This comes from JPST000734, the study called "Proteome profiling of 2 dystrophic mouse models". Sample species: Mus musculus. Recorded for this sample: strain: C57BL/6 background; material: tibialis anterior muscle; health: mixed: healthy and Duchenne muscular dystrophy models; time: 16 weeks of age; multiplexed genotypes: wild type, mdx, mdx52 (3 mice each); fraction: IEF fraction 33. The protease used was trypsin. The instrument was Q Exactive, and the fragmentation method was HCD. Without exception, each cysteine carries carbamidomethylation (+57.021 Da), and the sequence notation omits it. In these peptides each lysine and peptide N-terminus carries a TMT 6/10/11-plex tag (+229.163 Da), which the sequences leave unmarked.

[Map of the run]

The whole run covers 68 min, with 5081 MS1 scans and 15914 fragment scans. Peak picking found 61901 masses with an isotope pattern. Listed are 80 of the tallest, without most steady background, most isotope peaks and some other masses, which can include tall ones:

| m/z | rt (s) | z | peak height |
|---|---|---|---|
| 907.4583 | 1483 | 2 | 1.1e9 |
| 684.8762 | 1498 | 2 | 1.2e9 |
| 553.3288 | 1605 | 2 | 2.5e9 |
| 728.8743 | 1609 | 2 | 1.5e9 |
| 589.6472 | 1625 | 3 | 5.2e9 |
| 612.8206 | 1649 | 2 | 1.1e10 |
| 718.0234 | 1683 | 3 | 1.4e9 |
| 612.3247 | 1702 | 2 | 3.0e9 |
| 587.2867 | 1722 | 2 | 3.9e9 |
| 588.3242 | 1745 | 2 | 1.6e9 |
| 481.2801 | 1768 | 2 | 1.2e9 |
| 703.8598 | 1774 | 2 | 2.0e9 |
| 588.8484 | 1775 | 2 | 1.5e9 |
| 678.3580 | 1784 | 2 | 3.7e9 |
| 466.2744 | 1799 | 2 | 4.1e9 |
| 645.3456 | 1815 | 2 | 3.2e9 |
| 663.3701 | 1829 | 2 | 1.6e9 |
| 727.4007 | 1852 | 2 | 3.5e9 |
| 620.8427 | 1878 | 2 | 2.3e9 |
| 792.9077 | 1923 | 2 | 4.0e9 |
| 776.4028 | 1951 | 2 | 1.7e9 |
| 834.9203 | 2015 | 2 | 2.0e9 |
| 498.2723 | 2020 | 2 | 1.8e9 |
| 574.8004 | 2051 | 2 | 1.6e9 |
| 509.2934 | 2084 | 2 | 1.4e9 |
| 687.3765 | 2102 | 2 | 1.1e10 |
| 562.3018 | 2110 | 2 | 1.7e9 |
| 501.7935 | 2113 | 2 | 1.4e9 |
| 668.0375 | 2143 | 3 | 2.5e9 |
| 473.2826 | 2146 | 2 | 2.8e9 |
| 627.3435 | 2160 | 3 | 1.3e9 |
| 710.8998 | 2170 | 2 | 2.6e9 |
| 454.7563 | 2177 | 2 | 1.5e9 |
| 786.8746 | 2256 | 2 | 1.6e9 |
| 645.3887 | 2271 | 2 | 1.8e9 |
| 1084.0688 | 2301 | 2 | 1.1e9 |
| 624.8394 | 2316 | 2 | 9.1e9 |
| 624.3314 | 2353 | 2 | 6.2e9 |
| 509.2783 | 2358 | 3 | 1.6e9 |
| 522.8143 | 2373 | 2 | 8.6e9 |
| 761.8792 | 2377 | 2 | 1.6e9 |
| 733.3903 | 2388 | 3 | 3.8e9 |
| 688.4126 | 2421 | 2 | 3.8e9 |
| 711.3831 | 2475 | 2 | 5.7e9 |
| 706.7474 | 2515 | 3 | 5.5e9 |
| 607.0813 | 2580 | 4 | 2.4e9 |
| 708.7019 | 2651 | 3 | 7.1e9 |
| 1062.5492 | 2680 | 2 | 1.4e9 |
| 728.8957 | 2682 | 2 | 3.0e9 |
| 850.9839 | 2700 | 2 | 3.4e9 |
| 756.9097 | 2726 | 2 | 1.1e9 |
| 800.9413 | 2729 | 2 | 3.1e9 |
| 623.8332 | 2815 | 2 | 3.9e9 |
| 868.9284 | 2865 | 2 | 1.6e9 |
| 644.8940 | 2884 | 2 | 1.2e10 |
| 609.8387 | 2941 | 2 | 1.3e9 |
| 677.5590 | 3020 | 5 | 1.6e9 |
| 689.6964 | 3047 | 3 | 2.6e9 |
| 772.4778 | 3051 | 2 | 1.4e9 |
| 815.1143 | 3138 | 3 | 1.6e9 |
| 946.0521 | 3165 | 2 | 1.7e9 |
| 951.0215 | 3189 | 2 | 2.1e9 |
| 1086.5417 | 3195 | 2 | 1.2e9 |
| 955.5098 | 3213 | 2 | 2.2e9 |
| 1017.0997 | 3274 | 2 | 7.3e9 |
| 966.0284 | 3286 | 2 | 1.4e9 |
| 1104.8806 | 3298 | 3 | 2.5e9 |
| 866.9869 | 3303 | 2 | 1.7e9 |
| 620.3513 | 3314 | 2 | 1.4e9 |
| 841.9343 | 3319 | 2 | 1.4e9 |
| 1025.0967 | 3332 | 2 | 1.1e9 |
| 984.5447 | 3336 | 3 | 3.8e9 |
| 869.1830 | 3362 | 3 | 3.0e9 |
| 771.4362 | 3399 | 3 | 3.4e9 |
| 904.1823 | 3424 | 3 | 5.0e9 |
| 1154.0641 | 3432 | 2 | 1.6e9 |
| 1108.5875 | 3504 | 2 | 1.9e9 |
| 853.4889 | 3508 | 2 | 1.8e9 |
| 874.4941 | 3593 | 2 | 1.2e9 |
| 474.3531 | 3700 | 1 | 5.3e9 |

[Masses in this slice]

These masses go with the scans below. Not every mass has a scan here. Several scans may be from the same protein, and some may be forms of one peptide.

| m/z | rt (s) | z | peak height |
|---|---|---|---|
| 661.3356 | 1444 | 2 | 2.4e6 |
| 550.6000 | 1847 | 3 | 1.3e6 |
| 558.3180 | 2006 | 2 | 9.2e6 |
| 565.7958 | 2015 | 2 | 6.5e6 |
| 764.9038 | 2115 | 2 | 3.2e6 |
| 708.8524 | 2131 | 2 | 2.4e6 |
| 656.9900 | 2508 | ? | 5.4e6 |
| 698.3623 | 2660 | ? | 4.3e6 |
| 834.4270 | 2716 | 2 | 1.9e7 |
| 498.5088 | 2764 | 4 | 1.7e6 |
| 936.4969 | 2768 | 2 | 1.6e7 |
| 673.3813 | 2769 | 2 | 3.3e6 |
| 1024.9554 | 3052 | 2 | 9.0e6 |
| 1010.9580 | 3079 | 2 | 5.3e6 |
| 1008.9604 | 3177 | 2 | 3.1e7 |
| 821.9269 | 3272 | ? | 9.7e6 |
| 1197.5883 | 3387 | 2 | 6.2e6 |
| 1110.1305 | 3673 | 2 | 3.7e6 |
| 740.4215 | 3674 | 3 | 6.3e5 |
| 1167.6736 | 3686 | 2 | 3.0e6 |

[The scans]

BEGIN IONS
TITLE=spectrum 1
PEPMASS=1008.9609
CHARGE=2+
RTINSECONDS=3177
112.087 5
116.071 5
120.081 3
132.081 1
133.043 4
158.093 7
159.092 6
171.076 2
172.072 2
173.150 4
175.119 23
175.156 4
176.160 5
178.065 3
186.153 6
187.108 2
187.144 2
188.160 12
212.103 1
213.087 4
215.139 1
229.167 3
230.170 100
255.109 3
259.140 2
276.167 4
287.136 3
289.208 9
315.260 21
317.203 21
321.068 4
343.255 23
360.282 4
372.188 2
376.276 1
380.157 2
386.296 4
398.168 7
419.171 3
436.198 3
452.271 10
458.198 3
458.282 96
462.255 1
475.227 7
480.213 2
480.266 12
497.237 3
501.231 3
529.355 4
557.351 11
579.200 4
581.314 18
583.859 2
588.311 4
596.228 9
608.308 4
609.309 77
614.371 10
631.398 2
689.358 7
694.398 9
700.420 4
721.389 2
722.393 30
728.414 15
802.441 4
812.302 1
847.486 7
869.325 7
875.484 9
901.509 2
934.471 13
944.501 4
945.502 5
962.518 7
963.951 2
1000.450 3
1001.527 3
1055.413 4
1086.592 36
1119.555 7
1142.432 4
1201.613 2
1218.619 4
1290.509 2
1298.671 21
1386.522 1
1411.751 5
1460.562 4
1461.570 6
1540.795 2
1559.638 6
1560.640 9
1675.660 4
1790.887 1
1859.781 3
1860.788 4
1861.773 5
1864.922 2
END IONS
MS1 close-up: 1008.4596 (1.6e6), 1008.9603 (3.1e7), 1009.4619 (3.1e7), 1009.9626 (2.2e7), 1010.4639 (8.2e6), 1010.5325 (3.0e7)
Marked peaks:
* 175.12 = y1+ +R
* 276.17 = y2+ +T
* 436.20 = y3+ +C
* 596.23 = y4+ +C
* 812.30 = y6+ +SE
* 869.33 = y7+ +G
* 1055.41 = y8+ +W
* 1142.43 = y9+ +S
* 1460.56 = y12+ +GNF
* 1559.64 = y13+ +V
* 343.26 = b1+ +L
* 458.28 = b2+ +D
* 557.35 = b3+ +V
* 614.37 = b4+ +G
* 728.41 = b5+ +N
* 875.48 = b6+ +F
* 962.52 = b7+ +S
* 158.09 = y1-NH3+
* 259.14 = y2-NH3+
* 419.17 = y3-NH3+
* 579.20 = y4-NH3+
* 1386.52 = y11-NH3+
* 944.50 = b7-H2O+
* 315.26 = a1+
* 529.36 = a3+
* 700.42 = a5+
* 847.49 = a6+
* 1000.45 = parent-NH3++
* 112.09 = immonium R-NH3
* 120.08 = immonium F
* 133.04 = immonium C(cam)
* 159.09 = immonium W
* 230.17 = whole tag
* 945.50 = b7-H2O+ 13C
* 1461.57 = y12+ 13C
* 1560.64 = y13+ 13C
Sequence: LDVGNFSWGSECCTR - 99%
Protein: Small ribosomal subunit protein eS8 (Rps8, P62242)

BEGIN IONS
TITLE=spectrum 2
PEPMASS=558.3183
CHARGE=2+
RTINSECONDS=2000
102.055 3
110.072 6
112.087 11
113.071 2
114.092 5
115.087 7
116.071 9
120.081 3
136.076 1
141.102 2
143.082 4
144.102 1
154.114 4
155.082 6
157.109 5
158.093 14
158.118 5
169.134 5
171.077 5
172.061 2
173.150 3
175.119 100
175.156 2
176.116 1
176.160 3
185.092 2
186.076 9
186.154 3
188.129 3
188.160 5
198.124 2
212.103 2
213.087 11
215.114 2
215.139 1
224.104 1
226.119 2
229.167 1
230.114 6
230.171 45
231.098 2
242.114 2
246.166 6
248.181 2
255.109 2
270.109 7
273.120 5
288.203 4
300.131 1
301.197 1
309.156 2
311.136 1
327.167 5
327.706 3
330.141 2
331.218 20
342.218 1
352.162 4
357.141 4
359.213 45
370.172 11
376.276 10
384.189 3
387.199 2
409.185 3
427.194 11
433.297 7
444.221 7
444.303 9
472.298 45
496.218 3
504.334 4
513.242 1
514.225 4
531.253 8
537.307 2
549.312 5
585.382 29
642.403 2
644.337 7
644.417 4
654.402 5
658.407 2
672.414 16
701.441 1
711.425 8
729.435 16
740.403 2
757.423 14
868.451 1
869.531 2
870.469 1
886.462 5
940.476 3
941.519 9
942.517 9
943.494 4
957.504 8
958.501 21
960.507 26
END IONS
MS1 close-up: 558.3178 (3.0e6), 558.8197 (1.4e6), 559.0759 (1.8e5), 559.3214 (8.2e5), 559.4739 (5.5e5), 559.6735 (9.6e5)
Marked peaks:
* 175.12 = y1+ +R
* 531.25 = y5+
* 644.34 = y6+ +L
* 359.21 = b1+ +E
* 472.30 = b2+ +I
* 585.38 = b3+ +L
* 642.40 = b4+ +G
* 941.52 = b7+ +DPS
* 157.11 = y1-H2O+
* 158.09 = y1-NH3+
* 513.24 = y5-H2O+
* 514.23 = y5-NH3+
* 331.22 = a1+
* 444.30 = a2+
* 549.31 = parent-H2O++
* 185.09 = internal-PS
* 213.09 = internal-DP
* 270.11 = internal-GDP
* 357.14 = internal-GDPS
* 102.06 = immonium E
* 112.09 = immonium R-NH3
* 230.17 = whole tag
* 942.52 = b7+ 13C
Sequence: EILGDPSR - 98%
Protein: 2-5A-dependent ribonuclease (Rnasel, Q05921)

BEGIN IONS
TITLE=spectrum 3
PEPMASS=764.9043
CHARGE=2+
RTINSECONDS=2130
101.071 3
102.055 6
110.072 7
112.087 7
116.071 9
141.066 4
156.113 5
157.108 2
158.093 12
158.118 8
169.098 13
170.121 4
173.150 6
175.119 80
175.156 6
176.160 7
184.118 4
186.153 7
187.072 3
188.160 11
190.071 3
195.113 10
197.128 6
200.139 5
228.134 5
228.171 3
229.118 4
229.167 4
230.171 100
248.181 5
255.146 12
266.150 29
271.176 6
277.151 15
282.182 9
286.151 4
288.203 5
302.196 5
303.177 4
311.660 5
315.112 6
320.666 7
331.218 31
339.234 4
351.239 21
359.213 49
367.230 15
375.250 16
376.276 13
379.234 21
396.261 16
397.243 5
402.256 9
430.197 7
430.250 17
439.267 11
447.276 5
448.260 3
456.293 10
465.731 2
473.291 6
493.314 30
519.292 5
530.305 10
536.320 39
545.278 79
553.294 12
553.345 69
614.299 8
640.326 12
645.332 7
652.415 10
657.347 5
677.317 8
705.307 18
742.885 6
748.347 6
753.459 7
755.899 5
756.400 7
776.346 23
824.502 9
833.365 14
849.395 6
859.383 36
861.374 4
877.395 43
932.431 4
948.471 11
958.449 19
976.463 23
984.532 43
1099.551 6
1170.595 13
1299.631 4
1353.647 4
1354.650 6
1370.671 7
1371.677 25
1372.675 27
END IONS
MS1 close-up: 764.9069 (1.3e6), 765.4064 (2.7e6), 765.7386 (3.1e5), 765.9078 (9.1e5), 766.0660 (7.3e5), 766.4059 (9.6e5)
Marked peaks:
* 175.12 = y1+ +R
* 288.20 = y2+ +I
* 456.29 = y4+ +PA
* 553.35 = y5+ +P
* 652.42 = y6+ +V
* 753.46 = y7+ +T
* 824.50 = y8+ +A
* 984.53 = y9+ +C
* 1099.55 = y10+ +D
* 1170.60 = y11+ +A
* 359.21 = b1+ +E
* 430.25 = b2+ +A
* 545.28 = b3+ +D
* 705.31 = b4+ +C
* 776.35 = b5+ +A
* 877.40 = b6+ +T
* 976.46 = b7+ +V
* 157.11 = y1-H2O+
* 158.09 = y1-NH3+
* 271.18 = y2-NH3+
* 439.27 = y4-NH3+
* 536.32 = y5-NH3+
* 859.38 = b6-H2O+
* 958.45 = b7-H2O+
* 331.22 = a1+
* 402.26 = a2+
* 677.32 = a4+
* 748.35 = a5+
* 849.40 = a6+
* 948.47 = a7+
* 755.90 = parent-H2O++
* 169.10 = internal-PA
* 187.07 = internal-AD
* 195.11 = internal-PP
* 197.13 = internal-VP
* 266.15 = internal-PPA
* 282.18 = internal-PAI
* 379.23 = internal-PPAI
* 102.06 = immonium E
* 112.09 = immonium R-NH3
* 230.17 = whole tag
* 756.40 = parent-H2O++ 13C
Sequence: EADCATVPPAIR - 99%
Protein: Succinate dehydrogenase [ubiquinone] flavoprotein subunit, mitochondrial (Sdha, Q8K2B3)

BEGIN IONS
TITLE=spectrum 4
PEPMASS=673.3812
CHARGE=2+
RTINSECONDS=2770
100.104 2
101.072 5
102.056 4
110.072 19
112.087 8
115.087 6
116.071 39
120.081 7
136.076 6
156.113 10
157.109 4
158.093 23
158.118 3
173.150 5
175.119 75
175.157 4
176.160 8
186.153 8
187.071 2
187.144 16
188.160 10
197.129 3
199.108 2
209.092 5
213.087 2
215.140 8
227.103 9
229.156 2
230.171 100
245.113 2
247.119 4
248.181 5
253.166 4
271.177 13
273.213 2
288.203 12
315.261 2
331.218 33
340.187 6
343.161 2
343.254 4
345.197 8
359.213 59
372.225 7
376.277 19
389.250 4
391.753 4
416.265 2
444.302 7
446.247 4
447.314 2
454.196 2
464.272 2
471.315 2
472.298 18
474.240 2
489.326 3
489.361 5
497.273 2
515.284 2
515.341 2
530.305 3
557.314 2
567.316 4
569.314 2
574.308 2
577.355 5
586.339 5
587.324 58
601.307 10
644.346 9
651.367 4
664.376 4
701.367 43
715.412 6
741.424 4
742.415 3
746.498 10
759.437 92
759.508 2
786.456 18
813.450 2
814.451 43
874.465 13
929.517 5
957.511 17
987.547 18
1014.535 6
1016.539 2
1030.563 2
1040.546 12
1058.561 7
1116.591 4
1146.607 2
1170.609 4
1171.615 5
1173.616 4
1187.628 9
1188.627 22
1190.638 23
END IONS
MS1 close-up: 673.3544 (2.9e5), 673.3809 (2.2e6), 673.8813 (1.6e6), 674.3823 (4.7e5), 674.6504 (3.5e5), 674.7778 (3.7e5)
Marked peaks:
* 175.12 = y1+ +R
* 288.20 = y2+ +L
* 389.25 = y3+ +T
* 759.44 = y7+
* 874.47 = y8+ +D
* 987.55 = y9+ +I
* 359.21 = b1+ +E
* 472.30 = b2+ +I
* 587.32 = b3+ +D
* 644.35 = b4+ +G
* 701.37 = b5+ +G
* 814.45 = b6+ +L
* 957.51 = b7+ +E[Methyl]
* 1058.56 = b8+ +T
* 157.11 = y1-H2O+
* 158.09 = y1-NH3+
* 271.18 = y2-NH3+
* 372.23 = y3-NH3+
* 515.28 = y4-NH3+
* 741.42 = y7-H2O+
* 742.42 = y7-NH3+
* 569.31 = b3-H2O+
* 1040.55 = b8-H2O+
* 331.22 = a1+
* 444.30 = a2+
* 786.46 = a6+
* 929.52 = a7+
* 1030.56 = a8+
* 664.38 = parent-H2O++
* 187.14 = internal-TL-CO
* 197.13 = internal-TL-H2O
* 215.14 = internal-TL
* 227.10 = internal-E[Methyl]T-H2O
* 245.11 = internal-E[Methyl]T
* 343.16 = internal-IDGG
* 102.06 = immonium E
* 112.09 = immonium R-NH3
* 230.17 = whole tag
Sequence: EIDGGLE[Methyl]TLR - 90%
Protein: Electron transfer flavoprotein subunit beta (Etfb, Q9DCW4)

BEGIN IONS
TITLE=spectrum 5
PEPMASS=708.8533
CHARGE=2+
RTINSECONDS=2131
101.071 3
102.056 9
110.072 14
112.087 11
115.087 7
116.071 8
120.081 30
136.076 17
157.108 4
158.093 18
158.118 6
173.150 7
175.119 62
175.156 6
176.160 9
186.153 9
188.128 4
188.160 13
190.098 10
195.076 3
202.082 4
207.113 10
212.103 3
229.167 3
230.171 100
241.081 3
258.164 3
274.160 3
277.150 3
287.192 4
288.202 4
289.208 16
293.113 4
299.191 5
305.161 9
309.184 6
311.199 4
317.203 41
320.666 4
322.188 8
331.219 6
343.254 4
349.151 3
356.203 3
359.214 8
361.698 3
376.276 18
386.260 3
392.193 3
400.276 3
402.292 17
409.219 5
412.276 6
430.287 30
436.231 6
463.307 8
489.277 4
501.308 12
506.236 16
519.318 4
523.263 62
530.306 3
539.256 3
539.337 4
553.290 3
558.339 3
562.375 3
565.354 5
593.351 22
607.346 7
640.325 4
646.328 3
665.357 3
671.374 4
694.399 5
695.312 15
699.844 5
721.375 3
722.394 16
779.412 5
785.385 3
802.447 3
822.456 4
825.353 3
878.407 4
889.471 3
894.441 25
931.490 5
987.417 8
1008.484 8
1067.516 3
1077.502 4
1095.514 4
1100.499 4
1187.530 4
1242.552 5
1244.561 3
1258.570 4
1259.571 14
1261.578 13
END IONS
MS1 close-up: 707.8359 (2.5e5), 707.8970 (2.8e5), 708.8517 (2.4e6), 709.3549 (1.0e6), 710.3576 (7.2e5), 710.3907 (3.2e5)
Marked peaks:
* 175.12 = y1+ +R
* 322.19 = y2+ +F
* 409.22 = y3+ +S
* 523.26 = y4+ +N
* 695.31 = y6+ +GD
* 987.42 = y8+ +YE
* 1100.50 = y9+ +I
* 317.20 = b1+ +S
* 430.29 = b2+ +I
* 593.35 = b3+ +Y
* 722.39 = b4+ +E
* 779.41 = b5+ +G
* 894.44 = b6+ +D
* 1008.48 = b7+ +N
* 1095.51 = b8+ +S
* 157.11 = y1-H2O+
* 158.09 = y1-NH3+
* 305.16 = y2-NH3+
* 392.19 = y3-NH3+
* 506.24 = y4-NH3+
* 412.28 = b2-H2O+
* 1077.50 = b8-H2O+
* 289.21 = a1+
* 402.29 = a2+
* 565.35 = a3+
* 694.40 = a4+
* 1067.52 = a8+
* 699.84 = parent-H2O++
* 202.08 = internal-NS
* 293.11 = internal-YE
* 349.15 = internal-NSF
* 102.06 = immonium E
* 112.09 = immonium R-NH3
* 120.08 = immonium F
* 136.08 = immonium Y
* 230.17 = whole tag
Sequence: SIYEGDNSFR - 99%
Protein: RWD domain-containing protein 4 (Rwdd4, Q9CPR1)

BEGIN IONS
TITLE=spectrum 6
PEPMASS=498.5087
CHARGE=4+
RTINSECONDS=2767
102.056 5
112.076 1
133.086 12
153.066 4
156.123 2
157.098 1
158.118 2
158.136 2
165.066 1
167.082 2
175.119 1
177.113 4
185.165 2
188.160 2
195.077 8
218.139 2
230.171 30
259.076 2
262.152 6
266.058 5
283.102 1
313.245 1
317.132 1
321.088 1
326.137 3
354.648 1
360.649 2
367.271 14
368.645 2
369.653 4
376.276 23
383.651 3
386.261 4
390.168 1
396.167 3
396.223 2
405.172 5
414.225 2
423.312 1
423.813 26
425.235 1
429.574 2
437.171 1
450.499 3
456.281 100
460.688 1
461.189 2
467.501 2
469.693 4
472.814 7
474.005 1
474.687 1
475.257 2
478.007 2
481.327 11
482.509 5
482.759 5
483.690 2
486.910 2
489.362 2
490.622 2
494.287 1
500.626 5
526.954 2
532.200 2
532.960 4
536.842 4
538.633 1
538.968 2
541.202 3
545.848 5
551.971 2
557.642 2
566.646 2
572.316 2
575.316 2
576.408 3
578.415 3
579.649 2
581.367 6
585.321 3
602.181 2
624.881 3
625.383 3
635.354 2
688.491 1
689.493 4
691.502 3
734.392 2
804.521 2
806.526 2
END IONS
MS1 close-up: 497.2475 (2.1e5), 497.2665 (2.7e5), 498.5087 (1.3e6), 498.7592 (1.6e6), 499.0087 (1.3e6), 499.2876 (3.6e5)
Marked peaks: none
Sequence: none found

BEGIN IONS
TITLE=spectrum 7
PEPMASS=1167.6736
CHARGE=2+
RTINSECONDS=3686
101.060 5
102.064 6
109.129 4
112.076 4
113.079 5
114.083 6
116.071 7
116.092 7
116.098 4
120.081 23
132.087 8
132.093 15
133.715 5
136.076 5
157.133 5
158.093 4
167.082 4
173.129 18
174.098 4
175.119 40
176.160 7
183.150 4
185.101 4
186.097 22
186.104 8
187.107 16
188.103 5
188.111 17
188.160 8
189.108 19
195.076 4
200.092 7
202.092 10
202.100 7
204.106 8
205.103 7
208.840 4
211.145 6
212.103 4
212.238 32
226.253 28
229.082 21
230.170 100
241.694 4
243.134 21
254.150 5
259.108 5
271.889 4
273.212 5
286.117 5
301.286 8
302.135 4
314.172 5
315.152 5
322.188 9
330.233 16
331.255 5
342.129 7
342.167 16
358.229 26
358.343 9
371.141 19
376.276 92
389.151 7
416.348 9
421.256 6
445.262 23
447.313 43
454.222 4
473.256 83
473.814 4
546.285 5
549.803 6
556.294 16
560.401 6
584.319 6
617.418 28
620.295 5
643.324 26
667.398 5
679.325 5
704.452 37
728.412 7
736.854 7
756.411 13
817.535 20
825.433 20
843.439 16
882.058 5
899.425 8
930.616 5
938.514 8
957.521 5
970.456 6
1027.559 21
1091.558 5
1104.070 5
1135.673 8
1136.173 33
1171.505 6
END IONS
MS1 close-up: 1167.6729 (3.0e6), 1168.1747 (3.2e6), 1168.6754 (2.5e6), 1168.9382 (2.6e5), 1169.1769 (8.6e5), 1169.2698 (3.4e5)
Marked peaks:
* 376.28 = y1+ +K
* 447.31 = y2+ +A
* 560.40 = y3+ +L
* 617.42 = y4+ +G
* 704.45 = y5+ +S
* 817.54 = y6+ +L
* 930.62 = y7+ +L
* 358.23 = b1+ +Q
* 473.26 = b2+ +D
* 620.30 = b3+ +M[Oxidation]
* 1091.56 = b8+
* 556.29 = b3-CH4SO+
* 643.32 = b4-CH4SO+
* 756.41 = b5-CH4SO+
* 843.44 = b6-CH4SO+
* 1027.56 = b8-CH4SO+
* 330.23 = a1+
* 445.26 = a2+
* 1135.67 = parent-CH4SO++
* 314.17 = internal-ALE
* 230.17 = whole tag
Sequence: QDM[Oxidation]SISLAALELLSGLAK - 99%
Protein: Ral GTPase-activating protein subunit beta (Ralgapb, Q8BQZ4)

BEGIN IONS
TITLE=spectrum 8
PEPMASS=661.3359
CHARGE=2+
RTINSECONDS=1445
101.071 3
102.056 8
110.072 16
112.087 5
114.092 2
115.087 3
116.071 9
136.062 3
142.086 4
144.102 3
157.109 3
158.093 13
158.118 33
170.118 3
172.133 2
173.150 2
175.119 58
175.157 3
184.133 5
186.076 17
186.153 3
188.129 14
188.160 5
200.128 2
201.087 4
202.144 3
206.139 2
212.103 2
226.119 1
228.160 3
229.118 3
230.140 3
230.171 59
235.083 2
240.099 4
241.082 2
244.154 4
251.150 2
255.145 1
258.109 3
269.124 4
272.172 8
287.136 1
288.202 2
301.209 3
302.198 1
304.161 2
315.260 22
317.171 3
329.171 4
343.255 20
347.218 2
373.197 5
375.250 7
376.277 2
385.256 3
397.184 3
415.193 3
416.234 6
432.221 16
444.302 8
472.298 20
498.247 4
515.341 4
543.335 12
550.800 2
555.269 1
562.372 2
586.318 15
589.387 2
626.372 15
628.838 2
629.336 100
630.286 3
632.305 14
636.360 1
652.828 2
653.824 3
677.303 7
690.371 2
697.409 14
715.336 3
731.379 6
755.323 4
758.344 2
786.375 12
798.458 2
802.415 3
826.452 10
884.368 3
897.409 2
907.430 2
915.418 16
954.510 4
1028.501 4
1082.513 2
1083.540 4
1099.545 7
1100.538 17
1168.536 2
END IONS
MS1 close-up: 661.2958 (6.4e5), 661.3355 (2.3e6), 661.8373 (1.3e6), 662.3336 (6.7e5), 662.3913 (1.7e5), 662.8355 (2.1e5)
Marked peaks:
* 175.12 = y1+ +R
* 304.16 = y2+ +E
* 432.22 = y3+ +Q
* 632.31 = y5+ +AE
* 343.26 = b1+ +I
* 472.30 = b2+ +E
* 543.34 = b3+ +A
* 690.37 = b4+ +M[Oxidation]
* 157.11 = y1-H2O+
* 158.09 = y1-NH3+
* 287.14 = y2-NH3+
* 415.19 = y3-NH3+
* 715.34 = y6-CH4SO+
* 786.38 = y7-CH4SO+
* 915.42 = y8-CH4SO+
* 626.37 = b4-CH4SO+
* 697.41 = b5-CH4SO+
* 826.45 = b6-CH4SO+
* 954.51 = b7-CH4SO+
* 315.26 = a1+
* 444.30 = a2+
* 515.34 = a3+
* 629.34 = parent-CH4SO++
* 652.83 = parent-NH3++
* 101.07 = immonium Q
* 102.06 = immonium E
* 112.09 = immonium R-NH3
* 230.17 = whole tag
Sequence: IEAM[Oxidation]AEQER - 99%
Protein: Nuclear pore complex protein Nup133 (Nup133, Q8R0G9)

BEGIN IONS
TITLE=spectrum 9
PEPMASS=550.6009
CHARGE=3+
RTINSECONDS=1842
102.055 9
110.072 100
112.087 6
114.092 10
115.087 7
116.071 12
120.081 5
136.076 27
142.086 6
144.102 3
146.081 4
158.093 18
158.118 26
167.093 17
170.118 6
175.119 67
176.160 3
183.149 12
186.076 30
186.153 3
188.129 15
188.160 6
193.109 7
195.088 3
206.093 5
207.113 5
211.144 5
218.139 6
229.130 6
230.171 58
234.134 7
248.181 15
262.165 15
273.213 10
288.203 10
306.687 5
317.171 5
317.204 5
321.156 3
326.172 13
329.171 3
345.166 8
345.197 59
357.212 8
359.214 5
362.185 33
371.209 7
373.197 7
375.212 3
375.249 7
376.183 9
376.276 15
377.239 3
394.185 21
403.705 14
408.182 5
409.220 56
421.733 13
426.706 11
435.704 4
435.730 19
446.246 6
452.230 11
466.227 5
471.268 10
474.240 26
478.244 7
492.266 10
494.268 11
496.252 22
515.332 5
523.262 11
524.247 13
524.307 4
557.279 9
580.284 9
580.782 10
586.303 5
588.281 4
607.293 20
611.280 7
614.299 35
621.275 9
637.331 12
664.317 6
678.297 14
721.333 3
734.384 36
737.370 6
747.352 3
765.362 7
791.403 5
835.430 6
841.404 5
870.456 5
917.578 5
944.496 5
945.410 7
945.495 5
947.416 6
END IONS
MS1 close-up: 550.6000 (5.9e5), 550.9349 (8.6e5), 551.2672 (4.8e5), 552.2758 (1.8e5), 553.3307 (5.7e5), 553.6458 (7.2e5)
Marked peaks:
* 175.12 = y1+ +R
* 409.22 = y3+ +YA
* 524.25 = y4+ +D
* 637.33 = y5+ +L
* 734.38 = y6+ +P
* 835.43 = y7+ +T
* 345.20 = b1+ +N[Deamidated]
* 474.24 = b2+ +E
* 621.28 = b3+ +M[Oxidation]
* 678.30 = b4+ +G
* 408.18 = b5++ +H
* 158.09 = y1-NH3+
* 229.13 = y2-NH3+
* 557.28 = b3-CH4SO+
* 614.30 = b4-CH4SO+
* 317.20 = a1+
* 446.25 = a2+
* 326.17 = internal-PLD
* 102.06 = immonium E
* 110.07 = immonium H
* 112.09 = immonium R-NH3
* 136.08 = immonium Y
* 230.17 = whole tag
Sequence: N[Deamidated]EM[Oxidation]GHTPLDYAR - 99%
Protein: Mitochondrial disaggregase (Clpb, Q60649)

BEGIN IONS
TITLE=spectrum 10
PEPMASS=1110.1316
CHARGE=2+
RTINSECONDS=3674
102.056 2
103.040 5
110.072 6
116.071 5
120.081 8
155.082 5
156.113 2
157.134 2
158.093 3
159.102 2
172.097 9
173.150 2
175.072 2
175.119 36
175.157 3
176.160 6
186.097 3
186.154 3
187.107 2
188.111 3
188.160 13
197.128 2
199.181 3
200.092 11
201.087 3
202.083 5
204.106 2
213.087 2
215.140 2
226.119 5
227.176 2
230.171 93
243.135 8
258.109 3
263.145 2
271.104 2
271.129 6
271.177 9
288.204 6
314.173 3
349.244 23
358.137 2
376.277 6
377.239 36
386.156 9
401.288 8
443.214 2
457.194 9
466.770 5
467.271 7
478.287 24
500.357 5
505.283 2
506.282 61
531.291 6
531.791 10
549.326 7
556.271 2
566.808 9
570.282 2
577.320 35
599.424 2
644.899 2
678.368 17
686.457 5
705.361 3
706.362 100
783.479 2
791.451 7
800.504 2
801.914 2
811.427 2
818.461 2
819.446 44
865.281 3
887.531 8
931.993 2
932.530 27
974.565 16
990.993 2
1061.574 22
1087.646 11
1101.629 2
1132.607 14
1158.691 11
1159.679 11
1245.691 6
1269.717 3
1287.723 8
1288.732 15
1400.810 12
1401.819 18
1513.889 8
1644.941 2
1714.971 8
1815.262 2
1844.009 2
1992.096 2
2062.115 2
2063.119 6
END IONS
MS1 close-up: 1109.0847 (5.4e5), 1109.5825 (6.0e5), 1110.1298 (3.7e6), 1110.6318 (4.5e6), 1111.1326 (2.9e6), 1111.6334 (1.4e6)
Marked peaks:
* 175.12 = y1+ +R
* 288.20 = y2+ +I
* 401.29 = y3+ +I
* 500.36 = y4+ +V
* 599.42 = y5+ +V
* 686.46 = y6+ +S
* 800.50 = y7+ +N
* 887.53 = y8+ +S
* 974.57 = y9+ +S
* 1087.65 = y10+ +I
* 1158.69 = y11+ +A
* 1287.72 = y12+ +E
* 1400.81 = y13+ +L
* 1513.89 = y14+ +I
* 377.24 = b1+ +F
* 506.28 = b2+ +E
* 577.32 = b3+ +A
* 706.36 = b4+ +E
* 819.45 = b5+ +I
* 932.53 = b6+ +L
* 1061.57 = b7+ +E
* 1132.61 = b8+ +A
* 1245.69 = b9+ +I
* 158.09 = y1-NH3+
* 271.18 = y2-NH3+
* 783.48 = y7-NH3+
* 1269.72 = y12-H2O+
* 349.24 = a1+
* 478.29 = a2+
* 549.33 = a3+
* 678.37 = a4+
* 791.45 = a5+
* 175.07 = internal-SS
* 187.11 = internal-SV
* 199.18 = internal-IL-CO
* 201.09 = internal-EA
* 202.08 = internal-SN
* 215.14 = internal-EI-CO
* 227.18 = internal-IL
* 243.14 = internal-EI
* 314.17 = internal-AEI
* 443.21 = internal-EAEI
* 102.06 = immonium E
* 120.08 = immonium F
* 230.17 = whole tag
* 1401.82 = y13+ 13C
Sequence: FEAEILEAISSNSVVIIR - 99%
Protein: ATP-dependent RNA helicase A (Dhx9, O70133)

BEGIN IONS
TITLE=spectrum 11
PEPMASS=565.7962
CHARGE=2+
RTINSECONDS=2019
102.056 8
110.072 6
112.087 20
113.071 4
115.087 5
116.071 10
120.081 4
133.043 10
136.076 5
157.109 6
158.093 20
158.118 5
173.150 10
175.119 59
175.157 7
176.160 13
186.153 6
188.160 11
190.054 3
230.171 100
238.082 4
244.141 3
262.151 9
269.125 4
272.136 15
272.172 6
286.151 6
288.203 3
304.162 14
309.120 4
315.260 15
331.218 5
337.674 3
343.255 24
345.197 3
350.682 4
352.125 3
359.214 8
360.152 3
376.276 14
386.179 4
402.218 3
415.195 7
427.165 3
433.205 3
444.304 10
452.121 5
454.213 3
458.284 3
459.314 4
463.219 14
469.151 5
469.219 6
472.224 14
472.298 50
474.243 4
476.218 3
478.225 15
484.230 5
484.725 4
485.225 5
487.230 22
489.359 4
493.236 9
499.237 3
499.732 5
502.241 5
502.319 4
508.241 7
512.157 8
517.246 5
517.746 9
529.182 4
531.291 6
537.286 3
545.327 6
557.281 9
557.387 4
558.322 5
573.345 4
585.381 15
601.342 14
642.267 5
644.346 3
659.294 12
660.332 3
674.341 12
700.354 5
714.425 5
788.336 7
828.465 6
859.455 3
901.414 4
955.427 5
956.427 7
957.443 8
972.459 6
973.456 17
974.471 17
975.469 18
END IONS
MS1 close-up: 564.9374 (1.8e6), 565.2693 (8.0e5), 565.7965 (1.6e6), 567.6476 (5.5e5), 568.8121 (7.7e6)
Marked peaks:
* 175.12 = y1+ +R
* 386.18 = y3+ +D[Dehydrated]N
* 659.29 = y5+ +LC
* 788.34 = y6+ +E
* 343.26 = b1+ +L
* 472.30 = b2+ +E
* 585.38 = b3+ +L
* 157.11 = y1-H2O+
* 158.09 = y1-NH3+
* 272.14 = y2-NH3+
* 529.18 = y4-NH3+
* 642.27 = y5-NH3+
* 315.26 = a1+
* 444.30 = a2+
* 557.39 = a3+
* 557.28 = parent-NH3++
* 102.06 = immonium E
* 112.09 = immonium R-NH3
* 133.04 = immonium C(cam)
* 230.17 = whole tag
Sequence: LELCD[Dehydrated]NR - 85%
Protein: Cytochrome b-c1 complex subunit 6, mitochondrial (Uqcrh, P99028)

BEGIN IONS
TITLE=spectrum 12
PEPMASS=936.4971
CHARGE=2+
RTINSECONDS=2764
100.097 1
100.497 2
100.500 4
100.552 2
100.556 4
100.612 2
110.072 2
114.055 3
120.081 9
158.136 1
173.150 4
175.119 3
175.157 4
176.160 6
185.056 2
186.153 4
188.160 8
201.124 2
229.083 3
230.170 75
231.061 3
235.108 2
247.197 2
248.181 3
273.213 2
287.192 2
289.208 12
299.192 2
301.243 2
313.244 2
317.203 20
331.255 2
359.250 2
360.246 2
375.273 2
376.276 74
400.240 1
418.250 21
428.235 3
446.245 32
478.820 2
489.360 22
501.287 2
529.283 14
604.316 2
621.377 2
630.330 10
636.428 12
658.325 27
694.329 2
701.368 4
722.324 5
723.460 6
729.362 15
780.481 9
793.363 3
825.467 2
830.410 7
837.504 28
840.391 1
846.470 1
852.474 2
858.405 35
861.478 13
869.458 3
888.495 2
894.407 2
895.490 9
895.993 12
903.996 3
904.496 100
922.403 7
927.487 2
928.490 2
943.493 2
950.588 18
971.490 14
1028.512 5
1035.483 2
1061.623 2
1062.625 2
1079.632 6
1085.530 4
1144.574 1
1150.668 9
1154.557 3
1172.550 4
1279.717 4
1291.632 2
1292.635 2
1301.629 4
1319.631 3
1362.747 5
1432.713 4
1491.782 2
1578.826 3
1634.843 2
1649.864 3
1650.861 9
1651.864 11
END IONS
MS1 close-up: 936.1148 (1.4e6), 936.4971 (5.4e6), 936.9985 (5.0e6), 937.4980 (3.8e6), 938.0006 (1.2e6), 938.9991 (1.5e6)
Marked peaks:
* 376.28 = y1+ +K
* 489.36 = y2+ +I
* 636.43 = y3+ +F
* 723.46 = y4+ +S
* 780.48 = y5+ +G
* 837.50 = y6+ +G
* 950.59 = y7+ +L
* 1079.63 = y8+ +E
* 1150.67 = y9+ +A
* 1279.72 = y10+ +E
* 317.20 = b1+ +S
* 446.25 = b2+ +E
* 722.32 = b4+ +M[Oxidation]E
* 793.36 = b5+ +A
* 922.40 = b6+ +E
* 1035.48 = b7+ +L
* 359.25 = y1-NH3+
* 1061.62 = y8-H2O+
* 1362.75 = y11-CH4SO+
* 1491.78 = y12-CH4SO+
* 428.24 = b2-H2O+
* 529.28 = b3-CH4SO+
* 658.33 = b4-CH4SO+
* 729.36 = b5-CH4SO+
* 858.41 = b6-CH4SO+
* 971.49 = b7-CH4SO+
* 1028.51 = b8-CH4SO+
* 1085.53 = b9-CH4SO+
* 1319.63 = b11-CH4SO+
* 1432.71 = b12-CH4SO+
* 289.21 = a1+
* 418.25 = a2+
* 694.33 = a4+
* 894.41 = a6+
* 904.50 = parent-CH4SO++
* 927.49 = parent-H2O++
* 120.08 = immonium F
* 230.17 = whole tag
* 1062.63 = y8-H2O+ 13C
Sequence: SEM[Oxidation]EAELGGSFIK - 99%
Protein: NAD(P)H pyrophosphatase NUDT13, mitochondrial (Nudt13, Q8JZU0)

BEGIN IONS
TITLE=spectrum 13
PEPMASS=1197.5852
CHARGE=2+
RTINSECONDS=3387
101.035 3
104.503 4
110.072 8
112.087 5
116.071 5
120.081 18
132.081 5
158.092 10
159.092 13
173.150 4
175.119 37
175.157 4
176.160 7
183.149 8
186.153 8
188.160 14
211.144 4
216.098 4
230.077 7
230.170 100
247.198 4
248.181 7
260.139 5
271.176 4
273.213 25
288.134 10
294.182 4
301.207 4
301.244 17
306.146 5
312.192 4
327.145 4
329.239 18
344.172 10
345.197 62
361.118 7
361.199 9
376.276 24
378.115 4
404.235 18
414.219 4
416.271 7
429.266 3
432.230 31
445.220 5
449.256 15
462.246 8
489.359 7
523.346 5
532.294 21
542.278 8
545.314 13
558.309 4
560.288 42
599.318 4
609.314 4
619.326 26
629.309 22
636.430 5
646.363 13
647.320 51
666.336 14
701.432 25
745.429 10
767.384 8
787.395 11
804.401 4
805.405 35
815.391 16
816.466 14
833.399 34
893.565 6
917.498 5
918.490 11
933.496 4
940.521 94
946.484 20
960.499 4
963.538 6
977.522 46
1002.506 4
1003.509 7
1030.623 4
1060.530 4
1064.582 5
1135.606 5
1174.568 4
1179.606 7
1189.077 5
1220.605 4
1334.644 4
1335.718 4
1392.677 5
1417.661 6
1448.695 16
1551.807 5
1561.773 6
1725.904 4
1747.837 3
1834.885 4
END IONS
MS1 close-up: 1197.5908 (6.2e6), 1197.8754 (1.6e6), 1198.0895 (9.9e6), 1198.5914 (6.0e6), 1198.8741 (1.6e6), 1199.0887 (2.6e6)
Marked peaks:
* 175.12 = y1+ +R
* 361.20 = y2+ +W
* 462.25 = y3+ +T
* 609.31 = y4+ +F
* 666.34 = y5+ +G
* 767.38 = y6+ +T
* 977.52 = y8+ +PL
* 1220.61 = y10+ +NE
* 1334.64 = y11+ +N
* 1448.70 = y13+ +GG
* 1561.77 = y14+ +I
* 1834.89 = y16+ +SW
* 345.20 = b1+ +D
* 432.23 = b2+ +S
* 560.29 = b3+ +Q
* 647.32 = b4+ +S
* 833.40 = b5+ +W
* 946.48 = b6+ +I
* 1003.51 = b7+ +G
* 1060.53 = b8+ +G
* 1174.57 = b9+ +N
* 1417.66 = b11+ +NE
* 158.09 = y1-NH3+
* 344.17 = y2-NH3+
* 445.22 = y3-NH3+
* 960.50 = y8-NH3+
* 414.22 = b2-H2O+
* 542.28 = b3-H2O+
* 629.31 = b4-H2O+
* 815.39 = b5-H2O+
* 404.24 = a2+
* 532.29 = a3+
* 619.33 = a4+
* 805.41 = a5+
* 918.49 = a6+
* 1189.08 = parent-NH3++
* 183.15 = internal-PL-CO
* 211.14 = internal-PL
* 216.10 = internal-SQ
* 260.14 = internal-TW-CO
* 288.13 = internal-TW
* 294.18 = internal-PLT-H2O
* 306.15 = internal-TGF
* 312.19 = internal-PLT
* 112.09 = immonium R-NH3
* 120.08 = immonium F
* 159.09 = immonium W
* 230.17 = whole tag
Sequence: DSQSWIGGNNEPLTGFTWR - 99%
Protein: Atlastin-2 (Atl2, Q6PA06)

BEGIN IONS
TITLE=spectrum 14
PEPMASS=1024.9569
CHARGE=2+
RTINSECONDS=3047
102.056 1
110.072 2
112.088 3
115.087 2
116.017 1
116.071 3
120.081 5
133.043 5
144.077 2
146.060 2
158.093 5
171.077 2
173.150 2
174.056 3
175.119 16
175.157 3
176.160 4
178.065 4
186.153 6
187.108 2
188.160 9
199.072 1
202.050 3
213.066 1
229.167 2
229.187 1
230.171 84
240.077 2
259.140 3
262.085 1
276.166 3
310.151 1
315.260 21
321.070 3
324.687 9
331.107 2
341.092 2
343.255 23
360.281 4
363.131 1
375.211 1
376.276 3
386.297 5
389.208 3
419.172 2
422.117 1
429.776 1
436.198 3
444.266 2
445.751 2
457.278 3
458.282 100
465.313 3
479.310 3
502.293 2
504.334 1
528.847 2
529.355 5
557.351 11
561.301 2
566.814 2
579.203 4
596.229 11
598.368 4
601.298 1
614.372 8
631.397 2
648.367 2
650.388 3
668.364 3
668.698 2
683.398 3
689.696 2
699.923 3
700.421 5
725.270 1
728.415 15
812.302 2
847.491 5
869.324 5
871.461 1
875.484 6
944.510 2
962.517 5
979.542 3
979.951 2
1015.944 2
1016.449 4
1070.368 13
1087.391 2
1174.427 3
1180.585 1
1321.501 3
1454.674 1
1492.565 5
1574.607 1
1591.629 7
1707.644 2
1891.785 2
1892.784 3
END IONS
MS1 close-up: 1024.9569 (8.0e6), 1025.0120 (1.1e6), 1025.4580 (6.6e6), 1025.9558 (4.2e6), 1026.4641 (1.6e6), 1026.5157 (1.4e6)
Compared with scan 1, the neutral mass is about 31.99 Da heavier. The peaks in common include that scan's b6+, b7+, y1+, y2+, y3+, y4+, y6+ and y7+. Moved by the same mass: scan 1's y8+ to 1087.39, y9+ to 1174.43, y12+ to 1492.57, y13+ to 1591.63.
Marked peaks:
* 175.12 = y1+ +R
* 276.17 = y2+ +T
* 436.20 = y3+ +C
* 596.23 = y4+ +C
* 725.27 = y5+ +E
* 812.30 = y6+ +S
* 869.32 = y7+ +G
* 1087.39 = y8+ +W[Dioxidation]
* 1174.43 = y9+ +S
* 1321.50 = y10+ +F
* 1492.57 = y12+ +GN
* 1591.63 = y13+ +V
* 343.26 = b1+ +L
* 458.28 = b2+ +D
* 557.35 = b3+ +V
* 614.37 = b4+ +G
* 728.42 = b5+ +N
* 875.48 = b6+ +F
* 962.52 = b7+ +S
* 1180.59 = b8+ +W[Dioxidation]
* 158.09 = y1-NH3+
* 259.14 = y2-NH3+
* 419.17 = y3-NH3+
* 579.20 = y4-NH3+
* 1070.37 = y8-NH3+
* 1574.61 = y13-NH3+
* 944.51 = b7-H2O+
* 315.26 = a1+
* 529.36 = a3+
* 700.42 = a5+
* 847.49 = a6+
* 1015.94 = parent-H2O++
* 1016.45 = parent-NH3++
* 262.09 = internal-CT
* 321.07 = internal-CC
* 363.13 = internal-SW[Dioxidation]G
* 422.12 = internal-CCT
* 102.06 = immonium E
* 112.09 = immonium R-NH3
* 120.08 = immonium F
* 133.04 = immonium C(cam)
* 230.17 = whole tag
Sequence: LDVGNFSW[Dioxidation]GSECCTR - 90%
Protein: Small ribosomal subunit protein eS8 (Rps8, P62242)

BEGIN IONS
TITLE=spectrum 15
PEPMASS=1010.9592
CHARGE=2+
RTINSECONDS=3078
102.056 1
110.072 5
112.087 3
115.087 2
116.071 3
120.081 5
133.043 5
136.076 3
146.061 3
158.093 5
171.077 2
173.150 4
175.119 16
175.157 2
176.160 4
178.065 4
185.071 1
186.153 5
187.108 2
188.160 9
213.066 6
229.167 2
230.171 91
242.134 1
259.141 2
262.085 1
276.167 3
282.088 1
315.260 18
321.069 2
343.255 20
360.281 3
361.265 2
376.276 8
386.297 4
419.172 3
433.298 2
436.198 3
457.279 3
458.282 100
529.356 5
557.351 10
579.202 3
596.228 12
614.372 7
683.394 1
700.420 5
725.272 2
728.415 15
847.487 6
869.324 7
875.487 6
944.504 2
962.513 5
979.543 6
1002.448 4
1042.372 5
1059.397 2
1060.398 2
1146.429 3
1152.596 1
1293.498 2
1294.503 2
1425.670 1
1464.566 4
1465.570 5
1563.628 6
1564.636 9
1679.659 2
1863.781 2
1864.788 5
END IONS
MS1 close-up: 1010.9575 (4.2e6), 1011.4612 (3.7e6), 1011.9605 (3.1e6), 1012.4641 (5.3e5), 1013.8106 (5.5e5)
Relative to scan 1, the neutral mass is about 4.00 Da heavier. The peaks in common include that scan's b5+, b6+, b7+, y1+, y2+, y3+, y4+ and y7+. Shifted by that mass: scan 1's y8+ to 1059.40, y9+ to 1146.43, y12+ to 1464.57, y13+ to 1563.63.
Marked peaks:
* 175.12 = y1+ +R
* 276.17 = y2+ +T
* 436.20 = y3+ +C
* 596.23 = y4+ +C
* 725.27 = y5+ +E
* 869.32 = y7+ +GS
* 1059.40 = y8+ +W[Trp->Kynurenin]
* 1146.43 = y9+ +S
* 1293.50 = y10+ +F
* 1464.57 = y12+ +GN
* 1563.63 = y13+ +V
* 343.26 = b1+ +L
* 458.28 = b2+ +D
* 557.35 = b3+ +V
* 614.37 = b4+ +G
* 728.42 = b5+ +N
* 875.49 = b6+ +F
* 962.51 = b7+ +S
* 1152.60 = b8+ +W[Trp->Kynurenin]
* 158.09 = y1-NH3+
* 259.14 = y2-NH3+
* 419.17 = y3-NH3+
* 579.20 = y4-NH3+
* 1042.37 = y8-NH3+
* 944.50 = b7-H2O+
* 315.26 = a1+
* 529.36 = a3+
* 700.42 = a5+
* 847.49 = a6+
* 1002.45 = parent-NH3++
* 262.09 = internal-CT
* 321.07 = internal-CC
* 102.06 = immonium E
* 112.09 = immonium R-NH3
* 120.08 = immonium F
* 133.04 = immonium C(cam)
* 230.17 = whole tag
* 1060.40 = y8+ 13C
* 1294.50 = y10+ 13C
* 1465.57 = y12+ 13C
* 1564.64 = y13+ 13C
Sequence: LDVGNFSW[Trp->Kynurenin]GSECCTR - 90%
Protein: Small ribosomal subunit protein eS8 (Rps8, P62242)

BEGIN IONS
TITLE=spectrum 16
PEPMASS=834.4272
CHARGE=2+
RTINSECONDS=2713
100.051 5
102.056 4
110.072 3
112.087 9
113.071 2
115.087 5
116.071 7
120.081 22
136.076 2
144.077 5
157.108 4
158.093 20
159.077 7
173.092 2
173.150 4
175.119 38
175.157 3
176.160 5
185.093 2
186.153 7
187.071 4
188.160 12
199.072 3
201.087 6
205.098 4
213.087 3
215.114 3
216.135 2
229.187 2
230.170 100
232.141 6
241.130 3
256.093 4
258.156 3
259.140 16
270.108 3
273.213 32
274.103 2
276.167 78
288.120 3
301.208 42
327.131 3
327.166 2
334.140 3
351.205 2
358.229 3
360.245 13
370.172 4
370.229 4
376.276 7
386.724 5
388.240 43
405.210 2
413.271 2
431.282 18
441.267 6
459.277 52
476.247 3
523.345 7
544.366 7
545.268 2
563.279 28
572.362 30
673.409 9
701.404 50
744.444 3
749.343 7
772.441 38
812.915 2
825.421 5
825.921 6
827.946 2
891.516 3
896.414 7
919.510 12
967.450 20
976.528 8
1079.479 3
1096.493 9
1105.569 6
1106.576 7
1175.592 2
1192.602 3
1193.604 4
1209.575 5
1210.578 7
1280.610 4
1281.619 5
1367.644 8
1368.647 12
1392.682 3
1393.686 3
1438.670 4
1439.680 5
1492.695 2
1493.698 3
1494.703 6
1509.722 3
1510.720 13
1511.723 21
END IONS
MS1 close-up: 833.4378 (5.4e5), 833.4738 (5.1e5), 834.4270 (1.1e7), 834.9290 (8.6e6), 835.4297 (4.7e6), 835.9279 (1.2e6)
Marked peaks:
* 175.12 = y1+ +R
* 276.17 = y2+ +T
* 405.21 = y3+ +E
* 476.25 = y4+ +A
* 563.28 = y5+ +S
* 749.34 = y7+ +GE
* 896.41 = y8+ +F
* 967.45 = y9+ +A
* 1096.49 = y10+ +E
* 1209.58 = y11+ +L
* 1280.61 = y12+ +A
* 1367.64 = y13+ +S
* 301.21 = b1+ +A
* 388.24 = b2+ +S
* 459.28 = b3+ +A
* 572.36 = b4+ +L
* 701.40 = b5+ +E
* 772.44 = b6+ +A
* 919.51 = b7+ +F
* 976.53 = b8+ +G
* 1105.57 = b9+ +E
* 1192.60 = b10+ +S
* 1392.68 = b12+ +AE
* 157.11 = y1-H2O+
* 158.09 = y1-NH3+
* 258.16 = y2-H2O+
* 259.14 = y2-NH3+
* 545.27 = y5-H2O+
* 370.23 = b2-H2O+
* 441.27 = b3-H2O+
* 273.21 = a1+
* 360.25 = a2+
* 431.28 = a3+
* 544.37 = a4+
* 673.41 = a5+
* 744.44 = a6+
* 891.52 = a7+
* 825.42 = parent-H2O++
* 825.92 = parent-NH3++
* 159.08 = internal-SA
* 173.09 = internal-EA-CO
* 187.07 = internal-GE
* 201.09 = internal-EA
* 205.10 = internal-FG
* 256.09 = internal-GES-H2O
* 270.11 = internal-ESA-H2O
* 274.10 = internal-GES
* 288.12 = internal-ESA
* 334.14 = internal-FGE
* 102.06 = immonium E
* 112.09 = immonium R-NH3
* 120.08 = immonium F
* 230.17 = whole tag
* 1106.58 = b9+ 13C
* 1193.60 = b10+ 13C
* 1210.58 = y11+ 13C
* 1281.62 = y12+ 13C
* 1368.65 = y13+ 13C
* 1393.69 = b12+ 13C
Sequence: ASALEAFGESAETR - 99%
Protein: Tubulin-specific chaperone D (Tbcd, Q8BYA0)

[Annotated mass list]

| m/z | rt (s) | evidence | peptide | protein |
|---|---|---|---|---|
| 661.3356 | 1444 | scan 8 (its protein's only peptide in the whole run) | IEAM[Oxidation]AEQER | Nup133 (rests on one peptide) |
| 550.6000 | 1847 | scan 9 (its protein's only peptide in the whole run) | N[Deamidated]EM[Oxidation]GHTPLDYAR | Clpb (rests on one peptide) |
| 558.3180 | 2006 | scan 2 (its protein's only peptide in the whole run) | EILGDPSR | Rnasel (rests on one peptide) |
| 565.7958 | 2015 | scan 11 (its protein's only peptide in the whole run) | LELCD[Dehydrated]NR | Uqcrh (rests on one peptide) |
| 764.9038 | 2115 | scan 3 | EADCATVPPAIR | Sdha |
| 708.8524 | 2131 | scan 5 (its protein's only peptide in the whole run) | SIYEGDNSFR | Rwdd4 (rests on one peptide) |
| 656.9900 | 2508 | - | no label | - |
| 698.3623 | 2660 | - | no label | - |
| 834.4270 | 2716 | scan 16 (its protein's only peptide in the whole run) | ASALEAFGESAETR | Tbcd (rests on one peptide) |
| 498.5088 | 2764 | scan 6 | no label | - |
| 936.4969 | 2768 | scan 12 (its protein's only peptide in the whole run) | SEM[Oxidation]EAELGGSFIK | Nudt13 (rests on one peptide) |
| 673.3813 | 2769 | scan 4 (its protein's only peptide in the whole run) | EIDGGLE[Methyl]TLR | Etfb (rests on one peptide) |
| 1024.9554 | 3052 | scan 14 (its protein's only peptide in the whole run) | LDVGNFSW[Dioxidation]GSECCTR | Rps8 (rests on one peptide) |
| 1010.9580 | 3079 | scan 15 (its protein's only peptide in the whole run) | LDVGNFSW[Trp->Kynurenin]GSECCTR | Rps8 (rests on one peptide) |
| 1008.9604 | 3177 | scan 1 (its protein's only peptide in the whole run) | LDVGNFSWGSECCTR | Rps8 (rests on one peptide) |
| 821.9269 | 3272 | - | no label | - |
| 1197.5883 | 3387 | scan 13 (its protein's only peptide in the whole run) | DSQSWIGGNNEPLTGFTWR | Atl2 (rests on one peptide) |
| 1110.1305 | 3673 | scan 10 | FEAEILEAISSNSVVIIR | Dhx9 |
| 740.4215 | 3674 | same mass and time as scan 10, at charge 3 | FEAEILEAISSNSVVIIR | Dhx9 |
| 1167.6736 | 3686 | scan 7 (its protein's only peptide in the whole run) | QDM[Oxidation]SISLAALELLSGLAK | Ralgapb (rests on one peptide) |